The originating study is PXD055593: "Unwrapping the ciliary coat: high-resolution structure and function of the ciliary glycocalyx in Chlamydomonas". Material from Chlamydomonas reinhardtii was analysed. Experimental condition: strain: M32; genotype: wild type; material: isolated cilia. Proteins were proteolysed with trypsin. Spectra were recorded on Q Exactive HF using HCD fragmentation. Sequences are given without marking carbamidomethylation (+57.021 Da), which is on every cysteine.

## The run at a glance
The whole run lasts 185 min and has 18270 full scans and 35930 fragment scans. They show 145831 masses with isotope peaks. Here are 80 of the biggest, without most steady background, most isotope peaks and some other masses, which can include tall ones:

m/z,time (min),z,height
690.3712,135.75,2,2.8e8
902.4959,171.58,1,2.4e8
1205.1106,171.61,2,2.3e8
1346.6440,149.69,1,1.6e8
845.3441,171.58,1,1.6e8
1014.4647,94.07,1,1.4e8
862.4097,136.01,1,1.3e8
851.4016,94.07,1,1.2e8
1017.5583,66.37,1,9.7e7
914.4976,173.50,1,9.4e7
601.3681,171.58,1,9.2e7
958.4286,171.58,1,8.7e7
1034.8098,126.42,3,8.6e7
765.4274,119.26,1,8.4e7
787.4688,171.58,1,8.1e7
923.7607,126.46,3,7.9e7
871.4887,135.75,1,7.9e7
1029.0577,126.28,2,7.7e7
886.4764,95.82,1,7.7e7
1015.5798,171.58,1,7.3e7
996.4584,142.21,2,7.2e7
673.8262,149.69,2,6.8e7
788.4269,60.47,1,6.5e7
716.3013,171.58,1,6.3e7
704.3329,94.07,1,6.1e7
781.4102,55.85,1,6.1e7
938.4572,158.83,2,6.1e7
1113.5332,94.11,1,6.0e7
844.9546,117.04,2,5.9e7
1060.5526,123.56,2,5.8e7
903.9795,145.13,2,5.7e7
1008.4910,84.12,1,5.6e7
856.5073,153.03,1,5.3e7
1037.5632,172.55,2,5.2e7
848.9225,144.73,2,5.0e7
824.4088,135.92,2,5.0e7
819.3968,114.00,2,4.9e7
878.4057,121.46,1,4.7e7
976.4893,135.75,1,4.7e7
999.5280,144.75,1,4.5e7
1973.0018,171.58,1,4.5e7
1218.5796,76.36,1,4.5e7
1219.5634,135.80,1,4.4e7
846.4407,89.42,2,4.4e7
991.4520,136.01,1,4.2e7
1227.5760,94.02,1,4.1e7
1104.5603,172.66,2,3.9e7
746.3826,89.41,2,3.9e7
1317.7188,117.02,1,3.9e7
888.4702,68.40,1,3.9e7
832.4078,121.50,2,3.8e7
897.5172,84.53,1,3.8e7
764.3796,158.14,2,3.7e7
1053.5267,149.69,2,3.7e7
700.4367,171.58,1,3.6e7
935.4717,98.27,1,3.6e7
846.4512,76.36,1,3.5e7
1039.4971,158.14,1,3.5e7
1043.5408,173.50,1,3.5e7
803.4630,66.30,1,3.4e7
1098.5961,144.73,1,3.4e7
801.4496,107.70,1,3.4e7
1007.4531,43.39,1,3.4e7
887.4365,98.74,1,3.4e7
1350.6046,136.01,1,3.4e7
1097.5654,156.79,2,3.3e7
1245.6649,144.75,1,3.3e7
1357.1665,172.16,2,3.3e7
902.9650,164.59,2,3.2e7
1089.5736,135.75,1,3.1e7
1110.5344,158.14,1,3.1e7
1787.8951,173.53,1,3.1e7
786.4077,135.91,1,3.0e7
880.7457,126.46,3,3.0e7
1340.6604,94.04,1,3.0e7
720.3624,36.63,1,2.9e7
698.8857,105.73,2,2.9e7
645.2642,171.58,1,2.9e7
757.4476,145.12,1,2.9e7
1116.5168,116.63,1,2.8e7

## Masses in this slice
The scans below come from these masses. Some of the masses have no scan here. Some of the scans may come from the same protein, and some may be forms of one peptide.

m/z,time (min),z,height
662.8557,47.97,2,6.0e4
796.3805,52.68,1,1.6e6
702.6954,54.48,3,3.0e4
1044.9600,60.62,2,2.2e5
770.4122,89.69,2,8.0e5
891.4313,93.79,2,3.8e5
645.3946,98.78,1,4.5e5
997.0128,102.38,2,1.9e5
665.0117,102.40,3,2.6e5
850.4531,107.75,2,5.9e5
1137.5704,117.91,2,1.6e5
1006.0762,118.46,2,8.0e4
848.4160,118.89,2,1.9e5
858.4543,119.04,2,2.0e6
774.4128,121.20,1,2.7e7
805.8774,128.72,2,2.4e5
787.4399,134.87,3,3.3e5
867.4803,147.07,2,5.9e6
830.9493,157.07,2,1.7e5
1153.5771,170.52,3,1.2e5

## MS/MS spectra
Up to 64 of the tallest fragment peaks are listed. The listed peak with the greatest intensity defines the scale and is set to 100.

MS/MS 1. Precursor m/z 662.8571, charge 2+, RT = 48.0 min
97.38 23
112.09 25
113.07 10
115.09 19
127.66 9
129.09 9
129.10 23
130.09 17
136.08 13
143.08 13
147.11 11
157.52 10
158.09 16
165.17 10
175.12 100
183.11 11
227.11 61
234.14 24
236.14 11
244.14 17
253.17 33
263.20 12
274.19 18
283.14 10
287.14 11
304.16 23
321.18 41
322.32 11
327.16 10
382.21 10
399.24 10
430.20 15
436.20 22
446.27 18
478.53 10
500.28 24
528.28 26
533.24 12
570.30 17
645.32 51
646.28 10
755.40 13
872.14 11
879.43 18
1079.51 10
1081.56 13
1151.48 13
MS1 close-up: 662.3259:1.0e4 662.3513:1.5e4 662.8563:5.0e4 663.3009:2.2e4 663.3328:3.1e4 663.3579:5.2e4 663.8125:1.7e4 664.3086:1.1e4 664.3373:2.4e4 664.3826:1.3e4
Rank 1: SRPGTAPPDVTAR
Match probability: 0.70
Protein: Uncharacterized protein (CHLRE_12g484900v5, A0A2K3D1R4), if the peptide is right
What each peak is: 175.12 [y1], 227.11 [b2-NH3], 112.09 [imm(R-NH3)], 446.27 [y4], 879.43 [b9], 570.30 [b6], 244.14 [b2], 158.09 [y1-NH3], 1081.56 [y11], 755.40 [y7], 327.16 [int. PGTA]

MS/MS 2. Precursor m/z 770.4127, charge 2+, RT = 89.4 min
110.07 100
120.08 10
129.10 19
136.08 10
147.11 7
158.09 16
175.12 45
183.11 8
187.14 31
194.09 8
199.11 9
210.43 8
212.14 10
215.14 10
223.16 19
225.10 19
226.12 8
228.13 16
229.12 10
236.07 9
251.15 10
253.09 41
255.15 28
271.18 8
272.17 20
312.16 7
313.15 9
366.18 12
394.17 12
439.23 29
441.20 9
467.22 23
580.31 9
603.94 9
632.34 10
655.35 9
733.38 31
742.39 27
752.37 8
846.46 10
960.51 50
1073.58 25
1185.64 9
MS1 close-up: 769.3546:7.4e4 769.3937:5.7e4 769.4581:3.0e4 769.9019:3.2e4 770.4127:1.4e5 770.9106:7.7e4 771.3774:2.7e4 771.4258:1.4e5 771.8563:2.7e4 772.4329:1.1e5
Rank 1: TLDHINLTSSVSPR
Match probability: 0.99
Protein: Uncharacterized protein (CHLRE_12g484900v5, A0A2K3D1R4)
What each peak is: 110.07 [imm(H)], 960.51 [y9], 175.12 [y1], 253.09 [int. DH], 187.14 [a2], 733.38 [y7], 439.23 [a4], 255.15 [y2-NH3], 1073.58 [y10], 467.22 [b4], 272.17 [y2], 225.10 [int. DH-CO], 223.16 [int. HI-CO], 228.13 [int. IN], 158.09 [y1-NH3], 366.18 [int. LDH], 215.14 [b2], 846.46 [y8], 251.15 [int. HI], 229.12 [int. LD], 632.34 [y6], 580.31 [b5], 312.16 [b3-H2O]

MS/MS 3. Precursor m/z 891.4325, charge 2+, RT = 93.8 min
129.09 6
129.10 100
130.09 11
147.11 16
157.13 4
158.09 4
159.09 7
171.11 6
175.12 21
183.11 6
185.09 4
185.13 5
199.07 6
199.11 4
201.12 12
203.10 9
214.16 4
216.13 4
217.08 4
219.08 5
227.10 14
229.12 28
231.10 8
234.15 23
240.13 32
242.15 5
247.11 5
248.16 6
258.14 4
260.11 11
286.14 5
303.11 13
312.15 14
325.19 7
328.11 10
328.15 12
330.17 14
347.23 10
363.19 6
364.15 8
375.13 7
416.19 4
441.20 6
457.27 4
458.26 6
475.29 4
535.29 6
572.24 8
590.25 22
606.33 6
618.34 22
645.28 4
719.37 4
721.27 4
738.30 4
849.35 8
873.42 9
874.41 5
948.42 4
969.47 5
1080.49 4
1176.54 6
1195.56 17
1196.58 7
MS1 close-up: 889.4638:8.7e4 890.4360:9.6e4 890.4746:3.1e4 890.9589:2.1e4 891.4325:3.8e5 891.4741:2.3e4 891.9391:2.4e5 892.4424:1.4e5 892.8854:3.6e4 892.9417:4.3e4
Rank 1: IDTEKPETFDMQLSK
Match probability: 0.99
Protein: Uncharacterized protein (CHLRE_12g484900v5, A0A2K3D1R4)
What each peak is: 129.10 [y1-H2O], 229.12 [b2], 234.15 [y2], 590.25 [int. PETFD], 1195.56 [y10], 147.11 [y1], 312.15 [b3-H2O], 330.17 [b3], 328.15 [int. PET], 201.12 [a2], 130.09 [y1-NH3], 347.23 [y3], 364.15 [int. TFD], 375.13 [int. DMQ], 441.20 [b4-H2O], 606.33 [y5], 458.26 [y4-NH3], 1176.54 [b10], 969.47 [y8], 1080.49 [y9-H2O], 475.29 [y4], 216.13 [y2-H2O], 645.28 [b11-H2O^2+], 457.27 [y4-H2O]

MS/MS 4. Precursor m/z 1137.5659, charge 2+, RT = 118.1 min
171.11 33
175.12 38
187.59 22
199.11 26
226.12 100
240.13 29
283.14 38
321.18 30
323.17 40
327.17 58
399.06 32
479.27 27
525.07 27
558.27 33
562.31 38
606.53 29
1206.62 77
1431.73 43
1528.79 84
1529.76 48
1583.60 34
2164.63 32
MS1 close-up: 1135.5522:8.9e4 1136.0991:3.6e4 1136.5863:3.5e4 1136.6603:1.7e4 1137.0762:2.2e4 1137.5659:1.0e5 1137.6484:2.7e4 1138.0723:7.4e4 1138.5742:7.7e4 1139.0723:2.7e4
Rank 1: TPQFGGASPPGAPGGAAGFSGLASSK
Match probability: 0.90
Protein: Uncharacterized protein (CHLRE_01g009850v5, A0A2K3E5B7)
What each peak is: 226.12 [int. PQ], 1528.79 [y18], 1206.62 [y14], 327.17 [b3], 1431.73 [y17], 323.17 [int. PPGA], 283.14 [int. GAPG], 558.27 [int. PQFGGA], 171.11 [a2], 321.18 [y3], 199.11 [b2]

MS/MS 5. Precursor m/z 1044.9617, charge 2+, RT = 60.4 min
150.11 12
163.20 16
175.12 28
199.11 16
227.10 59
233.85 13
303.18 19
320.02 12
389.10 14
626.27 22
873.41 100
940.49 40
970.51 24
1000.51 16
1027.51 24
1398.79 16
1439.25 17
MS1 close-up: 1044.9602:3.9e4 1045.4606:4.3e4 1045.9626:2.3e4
Rank 1: PEFNPDGSEKDPQSEEQR
Match probability: 0.60
Protein: Flagellar associated protein (CHLRE_14g614850v5, A0A2K3CXH6), if the peptide is right
What each peak is: 873.41 [y7], 227.10 [b2], 175.12 [y1], 303.18 [y2], 199.11 [a2]

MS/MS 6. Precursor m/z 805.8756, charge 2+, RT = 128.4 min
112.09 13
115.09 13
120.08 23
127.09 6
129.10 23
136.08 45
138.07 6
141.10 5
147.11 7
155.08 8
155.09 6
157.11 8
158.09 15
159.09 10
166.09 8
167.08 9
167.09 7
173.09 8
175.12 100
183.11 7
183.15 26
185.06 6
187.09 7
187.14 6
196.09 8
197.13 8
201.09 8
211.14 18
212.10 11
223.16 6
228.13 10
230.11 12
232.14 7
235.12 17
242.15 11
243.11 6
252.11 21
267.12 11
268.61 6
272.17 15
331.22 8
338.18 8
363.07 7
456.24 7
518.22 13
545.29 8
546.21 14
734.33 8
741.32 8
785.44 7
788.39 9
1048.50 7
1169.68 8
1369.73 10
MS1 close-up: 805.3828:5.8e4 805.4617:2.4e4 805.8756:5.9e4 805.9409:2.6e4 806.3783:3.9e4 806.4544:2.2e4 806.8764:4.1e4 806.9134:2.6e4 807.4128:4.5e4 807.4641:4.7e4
Rank 1: unidentified

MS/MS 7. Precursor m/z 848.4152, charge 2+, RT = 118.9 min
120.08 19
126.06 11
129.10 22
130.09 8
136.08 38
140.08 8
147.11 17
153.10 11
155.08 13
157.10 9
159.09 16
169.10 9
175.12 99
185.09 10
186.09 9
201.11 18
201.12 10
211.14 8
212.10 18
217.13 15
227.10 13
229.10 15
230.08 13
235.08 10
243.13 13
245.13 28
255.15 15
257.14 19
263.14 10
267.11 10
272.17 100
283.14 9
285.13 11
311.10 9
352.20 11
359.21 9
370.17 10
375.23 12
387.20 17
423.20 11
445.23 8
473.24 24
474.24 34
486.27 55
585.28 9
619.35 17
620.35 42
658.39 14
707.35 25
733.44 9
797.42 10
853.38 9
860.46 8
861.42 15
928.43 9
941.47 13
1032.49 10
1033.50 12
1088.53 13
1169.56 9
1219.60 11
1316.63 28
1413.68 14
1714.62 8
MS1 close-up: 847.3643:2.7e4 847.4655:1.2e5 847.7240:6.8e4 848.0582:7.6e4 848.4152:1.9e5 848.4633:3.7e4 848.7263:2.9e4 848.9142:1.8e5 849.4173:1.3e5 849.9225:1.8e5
Rank 1: GGAPPPMFSGPVDVPDR
Match probability: 0.98
Protein: Uncharacterized protein (CHLRE_01g009850v5, A0A2K3E5B7)
What each peak is: 175.12 [y1], 486.27 [y4], 1316.63 [y12], 707.35 [y13^2+], 120.08 [imm(F)], 387.20 [y3], 255.15 [a4], 1413.68 [y13], 1088.53 [y10], 941.47 [y9], 423.20 [int. PPPM], 797.42 [y7], 370.17 [y3-NH3], 283.14 [b4], 186.09 [b3]

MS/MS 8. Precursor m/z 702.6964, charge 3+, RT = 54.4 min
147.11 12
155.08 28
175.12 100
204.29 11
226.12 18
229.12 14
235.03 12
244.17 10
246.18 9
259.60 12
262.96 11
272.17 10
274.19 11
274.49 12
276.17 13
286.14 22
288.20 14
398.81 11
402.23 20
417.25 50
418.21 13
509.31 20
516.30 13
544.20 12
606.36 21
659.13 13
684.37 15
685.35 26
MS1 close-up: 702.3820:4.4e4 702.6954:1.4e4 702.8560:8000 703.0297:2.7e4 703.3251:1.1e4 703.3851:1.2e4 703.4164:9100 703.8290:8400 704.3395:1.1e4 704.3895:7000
Rank 1: no reliable match

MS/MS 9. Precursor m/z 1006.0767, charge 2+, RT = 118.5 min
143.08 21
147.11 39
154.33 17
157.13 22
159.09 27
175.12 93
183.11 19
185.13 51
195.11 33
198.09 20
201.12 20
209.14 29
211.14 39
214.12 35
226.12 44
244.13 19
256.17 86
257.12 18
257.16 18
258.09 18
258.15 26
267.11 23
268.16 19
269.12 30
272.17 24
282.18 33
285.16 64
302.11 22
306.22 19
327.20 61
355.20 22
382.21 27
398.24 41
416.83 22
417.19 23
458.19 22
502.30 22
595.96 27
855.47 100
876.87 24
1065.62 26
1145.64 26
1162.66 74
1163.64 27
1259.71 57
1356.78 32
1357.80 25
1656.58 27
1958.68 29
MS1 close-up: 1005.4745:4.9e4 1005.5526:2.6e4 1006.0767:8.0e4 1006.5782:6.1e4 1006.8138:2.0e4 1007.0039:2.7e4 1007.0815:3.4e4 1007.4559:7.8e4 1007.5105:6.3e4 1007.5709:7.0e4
Rank 1: AAIAALSGPPPPLPQQQVQK
Match probability: 0.99
Protein: MYND-type domain-containing protein (CHLRE_02g087000v5, A0A2K3E0Z5)
What each peak is: 855.47 [y7], 256.17 [b3], 1162.66 [y10], 327.20 [b4], 1259.71 [y11], 398.24 [b5], 147.11 [y1], 1356.78 [y12], 258.15 [y2-NH3], 1145.64 [y10-NH3], 502.30 [y4], 143.08 [b2]

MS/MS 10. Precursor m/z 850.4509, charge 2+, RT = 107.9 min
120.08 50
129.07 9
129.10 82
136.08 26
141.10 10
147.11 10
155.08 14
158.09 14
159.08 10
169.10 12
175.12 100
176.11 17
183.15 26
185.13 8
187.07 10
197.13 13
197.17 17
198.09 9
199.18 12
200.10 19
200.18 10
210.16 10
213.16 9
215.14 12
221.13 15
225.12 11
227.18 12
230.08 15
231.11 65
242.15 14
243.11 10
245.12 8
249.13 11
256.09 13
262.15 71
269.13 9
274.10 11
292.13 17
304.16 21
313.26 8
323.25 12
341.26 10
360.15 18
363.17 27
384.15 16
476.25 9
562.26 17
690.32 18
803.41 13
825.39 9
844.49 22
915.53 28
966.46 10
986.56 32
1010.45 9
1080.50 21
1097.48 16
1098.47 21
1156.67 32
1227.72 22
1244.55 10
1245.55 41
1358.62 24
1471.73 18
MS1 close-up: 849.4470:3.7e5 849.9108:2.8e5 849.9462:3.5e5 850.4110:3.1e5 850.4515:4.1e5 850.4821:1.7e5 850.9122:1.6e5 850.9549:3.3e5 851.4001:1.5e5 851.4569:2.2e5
Rank 1: EGSAGAAGLAAGPSLTTIR
Match probability: 0.90
Protein: Uncharacterized protein (CHLRE_01g009850v5, A0A2K3E5B7)
What each peak is: 175.12 [y1], 986.56 [y10], 1156.67 [y12], 915.53 [y9], 844.49 [y8], 200.10 [int. AGA], 384.15 [b5-H2O], 158.09 [y1-NH3], 242.15 [int. AGL], 256.09 [b3-H2O], 274.10 [b3], 159.08 [a2], 187.07 [b2]

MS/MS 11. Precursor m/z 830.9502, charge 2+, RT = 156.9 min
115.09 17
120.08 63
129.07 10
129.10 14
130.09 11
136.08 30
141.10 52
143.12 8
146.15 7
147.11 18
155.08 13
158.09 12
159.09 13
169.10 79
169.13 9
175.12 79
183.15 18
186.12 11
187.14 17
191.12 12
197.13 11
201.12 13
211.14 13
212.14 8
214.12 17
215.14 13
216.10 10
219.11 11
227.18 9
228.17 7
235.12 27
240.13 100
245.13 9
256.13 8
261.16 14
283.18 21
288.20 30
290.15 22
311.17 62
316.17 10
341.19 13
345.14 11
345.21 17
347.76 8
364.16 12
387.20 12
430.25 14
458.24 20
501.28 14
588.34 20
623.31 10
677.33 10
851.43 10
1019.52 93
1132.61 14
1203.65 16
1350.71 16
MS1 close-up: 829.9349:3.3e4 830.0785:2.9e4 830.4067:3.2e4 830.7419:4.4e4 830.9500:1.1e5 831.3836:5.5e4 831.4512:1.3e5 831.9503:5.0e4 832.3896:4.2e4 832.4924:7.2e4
Rank 1: PAAAFALPAPHEAELR
Match probability: 0.99
Protein: MYND-type domain-containing protein (CHLRE_02g087000v5, A0A2K3E0Z5)
What each peak is: 240.13 [b3], 1019.52 [y9], 169.10 [b2], 175.12 [y1], 120.08 [imm(F)], 311.17 [b4], 141.10 [a2], 288.20 [y2], 235.12 [int. PH], 290.15 [int. AAF], 283.18 [a4], 458.24 [b5], 183.15 [int. LP-CO], 214.12 [int. AAA], 1203.65 [y11], 1350.71 [y12], 1132.61 [y10], 430.25 [a5], 211.14 [int. LP], 191.12 [int. AF-CO], 158.09 [y1-NH3], 364.16 [int. PHE], 219.11 [int. AF], 851.43 [y7], 212.14 [a3]

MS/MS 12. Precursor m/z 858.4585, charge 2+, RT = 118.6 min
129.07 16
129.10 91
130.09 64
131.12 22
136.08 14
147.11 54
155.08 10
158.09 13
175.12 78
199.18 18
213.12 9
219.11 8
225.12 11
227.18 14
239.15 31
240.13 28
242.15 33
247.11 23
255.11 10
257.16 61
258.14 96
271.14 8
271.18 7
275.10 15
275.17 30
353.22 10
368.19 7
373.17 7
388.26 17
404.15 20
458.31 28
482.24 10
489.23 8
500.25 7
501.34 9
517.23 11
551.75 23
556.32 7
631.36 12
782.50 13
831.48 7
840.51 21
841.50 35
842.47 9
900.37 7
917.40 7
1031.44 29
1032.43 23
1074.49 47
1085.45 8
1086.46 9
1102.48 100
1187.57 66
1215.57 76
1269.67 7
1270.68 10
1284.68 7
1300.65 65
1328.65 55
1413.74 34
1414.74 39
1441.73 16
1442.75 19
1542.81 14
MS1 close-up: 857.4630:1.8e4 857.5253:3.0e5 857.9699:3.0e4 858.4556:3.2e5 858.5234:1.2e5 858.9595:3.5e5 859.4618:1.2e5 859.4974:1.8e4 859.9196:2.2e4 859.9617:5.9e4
Rank 1: [Gln->pyro-Glu]-QYEIDRENAILLQK
Match probability: 0.99
Protein: Uncharacterized protein (CHLRE_12g484900v5, A0A2K3D1R4)
What each peak is: 1102.48 [b9], 258.14 [y2-NH3], 129.10 [y1-H2O], 1215.57 [b10], 1187.57 [a10], 1300.65 [a11], 130.09 [y1-NH3], 257.16 [y2-H2O], 1328.65 [b11], 147.11 [y1], 1074.49 [a9], 1414.74 [a12 iso1], 1413.74 [a12], 242.15 [int. LQ], 275.17 [y2], 1031.44 [b8], 551.75 [b9^2+], 247.11 [a2], 404.15 [b3], 199.18 [int. IL-CO], 388.26 [y3], 1441.73 [b12], 275.10 [b2], 227.18 [int. IL], 136.08 [imm(Y)], 517.23 [b4], 1086.46 [b9-NH3 iso1], 501.34 [y4], 1085.45 [b9-NH3], 489.23 [a4], 917.40 [b7], 900.37 [b7-NH3]

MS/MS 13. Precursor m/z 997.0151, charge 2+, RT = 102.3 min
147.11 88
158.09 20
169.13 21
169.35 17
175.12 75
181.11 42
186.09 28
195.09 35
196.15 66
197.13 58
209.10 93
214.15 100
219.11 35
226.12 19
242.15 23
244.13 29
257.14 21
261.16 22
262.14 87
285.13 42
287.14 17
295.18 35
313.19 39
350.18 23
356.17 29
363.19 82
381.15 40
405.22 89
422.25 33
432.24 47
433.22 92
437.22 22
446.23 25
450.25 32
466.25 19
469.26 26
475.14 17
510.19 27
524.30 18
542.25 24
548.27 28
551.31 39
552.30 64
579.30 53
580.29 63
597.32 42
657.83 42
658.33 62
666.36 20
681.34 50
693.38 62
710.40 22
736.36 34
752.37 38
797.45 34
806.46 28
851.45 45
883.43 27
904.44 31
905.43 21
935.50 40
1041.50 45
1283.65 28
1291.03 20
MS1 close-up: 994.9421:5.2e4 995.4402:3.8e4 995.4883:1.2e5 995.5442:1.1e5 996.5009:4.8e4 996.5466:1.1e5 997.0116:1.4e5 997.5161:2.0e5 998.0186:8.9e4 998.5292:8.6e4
Rank 1: QIAHFLLEHGADINATDK
Match probability: 0.99
Protein: Flagellar associated protein (CHLRE_14g614850v5, A0A2K3CXH6)
What each peak is: 214.15 [a2], 209.10 [int. AH], 433.22 [b4-NH3], 147.11 [y1], 262.14 [y2], 363.19 [y3], 580.29 [b5-NH3], 658.33 [b12-NH3^2+], 693.38 [b6-NH3], 579.30 [b5-H2O], 432.24 [b4-H2O], 1041.50 [y10], 657.83 [b12-H2O^2+], 181.11 [int. AH-CO], 285.13 [int. HF], 597.32 [b5], 935.50 [b8-NH3], 313.19 [b3], 195.09 [int. HG], 295.18 [b3-H2O], 422.25 [a4], 450.25 [b4], 904.44 [y9], 356.17 [int. AHF], 244.13 [y2-H2O], 548.27 [y5], 1283.65 [y12], 186.09 [int. NA], 806.46 [b7-NH3], 469.26 [int. IAHF], 242.15 [b2], 710.40 [b6], 261.16 [int. FL], 257.14 [int. HF-CO], 287.14 [int. NAT]

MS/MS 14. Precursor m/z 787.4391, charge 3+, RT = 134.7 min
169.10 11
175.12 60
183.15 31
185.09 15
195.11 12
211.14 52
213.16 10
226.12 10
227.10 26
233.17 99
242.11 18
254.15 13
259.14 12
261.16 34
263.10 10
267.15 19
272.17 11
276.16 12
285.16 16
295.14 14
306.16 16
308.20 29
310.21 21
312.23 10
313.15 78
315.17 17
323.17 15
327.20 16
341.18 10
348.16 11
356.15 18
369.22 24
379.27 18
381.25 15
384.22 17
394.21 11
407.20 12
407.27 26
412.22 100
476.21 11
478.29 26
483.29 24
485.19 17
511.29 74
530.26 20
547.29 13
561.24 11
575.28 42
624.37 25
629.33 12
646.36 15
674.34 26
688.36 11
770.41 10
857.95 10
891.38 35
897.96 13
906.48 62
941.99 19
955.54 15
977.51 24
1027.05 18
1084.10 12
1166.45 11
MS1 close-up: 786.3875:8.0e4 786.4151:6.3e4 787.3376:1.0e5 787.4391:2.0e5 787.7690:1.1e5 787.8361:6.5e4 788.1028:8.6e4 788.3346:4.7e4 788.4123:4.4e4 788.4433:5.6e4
Rank 1: PPLVAAPGVSVGSGTDLVSMRPPR
Match probability: 0.90
Protein: MYND-type domain-containing protein (CHLRE_02g087000v5, A0A2K3E0Z5)
What each peak is: 906.48 [y18^2+], 175.12 [y1], 308.20 [b3], 407.27 [b4], 977.51 [y20^2+], 369.22 [y3], 310.21 [int. PLV], 941.99 [y19^2+], 379.27 [a4], 1027.05 [y21^2+], 381.25 [int. PLVA], 254.15 [int. PGV], 897.96 [y18-NH3^2+], 195.11 [b2], 272.17 [y2], 857.95 [y17^2+], 226.12 [int. APG]

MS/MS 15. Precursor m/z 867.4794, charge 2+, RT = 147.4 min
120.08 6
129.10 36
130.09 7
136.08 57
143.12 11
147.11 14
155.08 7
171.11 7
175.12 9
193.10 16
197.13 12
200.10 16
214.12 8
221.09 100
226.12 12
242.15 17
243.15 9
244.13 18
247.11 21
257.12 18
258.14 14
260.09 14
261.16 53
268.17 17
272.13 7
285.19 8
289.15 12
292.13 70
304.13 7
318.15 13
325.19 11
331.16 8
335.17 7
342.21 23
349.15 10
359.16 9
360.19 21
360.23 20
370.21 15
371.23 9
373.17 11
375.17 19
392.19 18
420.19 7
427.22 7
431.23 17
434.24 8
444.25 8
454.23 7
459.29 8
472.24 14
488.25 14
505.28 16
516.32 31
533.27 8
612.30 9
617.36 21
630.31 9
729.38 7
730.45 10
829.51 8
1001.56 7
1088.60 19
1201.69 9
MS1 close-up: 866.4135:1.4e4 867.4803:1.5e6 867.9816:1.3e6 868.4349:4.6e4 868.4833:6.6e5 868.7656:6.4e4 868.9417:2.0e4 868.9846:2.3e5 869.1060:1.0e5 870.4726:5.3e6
Rank 1: YGAAGLLSGDVLTGVVNK
Match probability: 0.99
Protein: Flagellar associated protein (CHLRE_14g614850v5, A0A2K3CXH6)
What each peak is: 221.09 [b2], 292.13 [b3], 136.08 [imm(Y)], 261.16 [y2], 129.10 [y1-H2O], 516.32 [y5], 342.21 [y3-H2O], 617.36 [y6], 360.23 [y3], 1088.60 [y11], 244.13 [y2-NH3], 392.19 [a5], 257.12 [int. GAAG], 242.15 [int. AGL], 200.10 [int. GAA], 505.28 [a6], 193.10 [a2], 370.21 [int. GVVN], 260.09 [int. SGD], 258.14 [int. LSG], 147.11 [y1], 143.12 [int. GL-CO], 373.17 [int. LSGD], 730.45 [y7], 371.23 [int. GLLS], 359.16 [int. SGDV], 243.15 [y2-H2O], 1201.69 [y12], 459.29 [y4], 829.51 [y8], 214.12 [int. VN], 533.27 [b6], 171.11 [int. GL], 130.09 [y1-NH3], 420.19 [b5], 1001.56 [y10], 272.13 [int. GDV]

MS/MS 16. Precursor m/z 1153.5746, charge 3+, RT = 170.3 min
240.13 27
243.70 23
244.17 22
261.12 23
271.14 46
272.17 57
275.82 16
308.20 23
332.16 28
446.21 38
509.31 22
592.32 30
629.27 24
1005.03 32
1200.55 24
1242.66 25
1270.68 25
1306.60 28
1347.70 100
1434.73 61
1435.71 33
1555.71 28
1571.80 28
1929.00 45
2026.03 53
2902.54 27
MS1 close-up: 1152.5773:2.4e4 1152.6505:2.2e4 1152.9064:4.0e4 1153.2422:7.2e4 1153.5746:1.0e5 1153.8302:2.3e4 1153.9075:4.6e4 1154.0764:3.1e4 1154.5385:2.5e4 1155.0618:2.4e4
Rank 1: VNGCAAGAVGGPYAWPPLFHSPGVQSELAEVYR selected as M+2
Match probability: 0.55
Protein: Uncharacterized protein (CHLRE_04g224250v5, A0A2K3DUG8), if the peptide is right
What each peak is: 1347.70 [y12], 1434.73 [y13], 2026.03 [y18], 271.14 [b3], 1929.00 [y17], 1005.03 [y18-NH3^2+], 332.16 [int. PYA], 1571.80 [y14], 308.20 [int. PPL], 261.12 [int. PY]

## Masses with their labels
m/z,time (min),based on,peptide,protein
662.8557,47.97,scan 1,SRPGTAPPDVTAR (uncertain),"Uncharacterized protein (A0A2K3D1R4), if the peptide is right"
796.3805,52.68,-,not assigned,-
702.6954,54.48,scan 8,not assigned,-
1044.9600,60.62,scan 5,PEFNPDGSEKDPQSEEQR (uncertain),"Flagellar associated protein (A0A2K3CXH6), if the peptide is right"
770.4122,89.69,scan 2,TLDHINLTSSVSPR,Uncharacterized protein (A0A2K3D1R4)
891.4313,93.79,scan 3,IDTEKPETFDMQLSK,Uncharacterized protein (A0A2K3D1R4)
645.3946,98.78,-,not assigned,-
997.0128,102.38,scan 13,QIAHFLLEHGADINATDK,Flagellar associated protein (A0A2K3CXH6)
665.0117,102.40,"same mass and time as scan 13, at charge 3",QIAHFLLEHGADINATDK,Flagellar associated protein (A0A2K3CXH6)
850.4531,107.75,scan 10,EGSAGAAGLAAGPSLTTIR,Uncharacterized protein (A0A2K3E5B7)
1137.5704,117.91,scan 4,TPQFGGASPPGAPGGAAGFSGLASSK,Uncharacterized protein (A0A2K3E5B7)
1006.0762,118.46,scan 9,AAIAALSGPPPPLPQQQVQK,MYND-type domain-containing protein (A0A2K3E0Z5)
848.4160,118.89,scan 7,GGAPPPMFSGPVDVPDR,Uncharacterized protein (A0A2K3E5B7)
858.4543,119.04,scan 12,[Gln->pyro-Glu]-QYEIDRENAILLQK,Uncharacterized protein (A0A2K3D1R4)
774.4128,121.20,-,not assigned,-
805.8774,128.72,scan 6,not assigned,-
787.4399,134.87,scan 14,PPLVAAPGVSVGSGTDLVSMRPPR,MYND-type domain-containing protein (A0A2K3E0Z5)
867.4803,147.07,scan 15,YGAAGLLSGDVLTGVVNK,Flagellar associated protein (A0A2K3CXH6)
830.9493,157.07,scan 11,PAAAFALPAPHEAELR,MYND-type domain-containing protein (A0A2K3E0Z5)
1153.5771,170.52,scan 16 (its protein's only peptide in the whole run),VNGCAAGAVGGPYAWPPLFHSPGVQSELAEVYR selected as M+2 (uncertain),"Uncharacterized protein (A0A2K3DUG8), if the peptide is right (rests on one peptide)"

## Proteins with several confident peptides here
- Scans 2, 3 and 12: 3 peptides of Uncharacterized protein (CHLRE_12g484900v5, A0A2K3D1R4). These scans cover residues 39-53, 64-77 and 115-128 of its 547 residues. Scan 1 may belong here too.
- Scans 4, 7 and 10: 3 peptides of Uncharacterized protein (CHLRE_01g009850v5, A0A2K3E5B7). These scans cover residues 581-599, 812-828 and 1087-1112 of its 1216 residues.
- Scans 9, 11 and 14: 3 peptides of MYND-type domain-containing protein (CHLRE_02g087000v5, A0A2K3E0Z5). These scans cover residues 1824-1859 and 2211-2234 of its 2242 residues.
- Scans 13 and 15: 2 peptides of Flagellar associated protein (CHLRE_14g614850v5, A0A2K3CXH6). These scans cover residues 119-136 and 222-239 of its 2057 residues. Scan 5 may belong here too.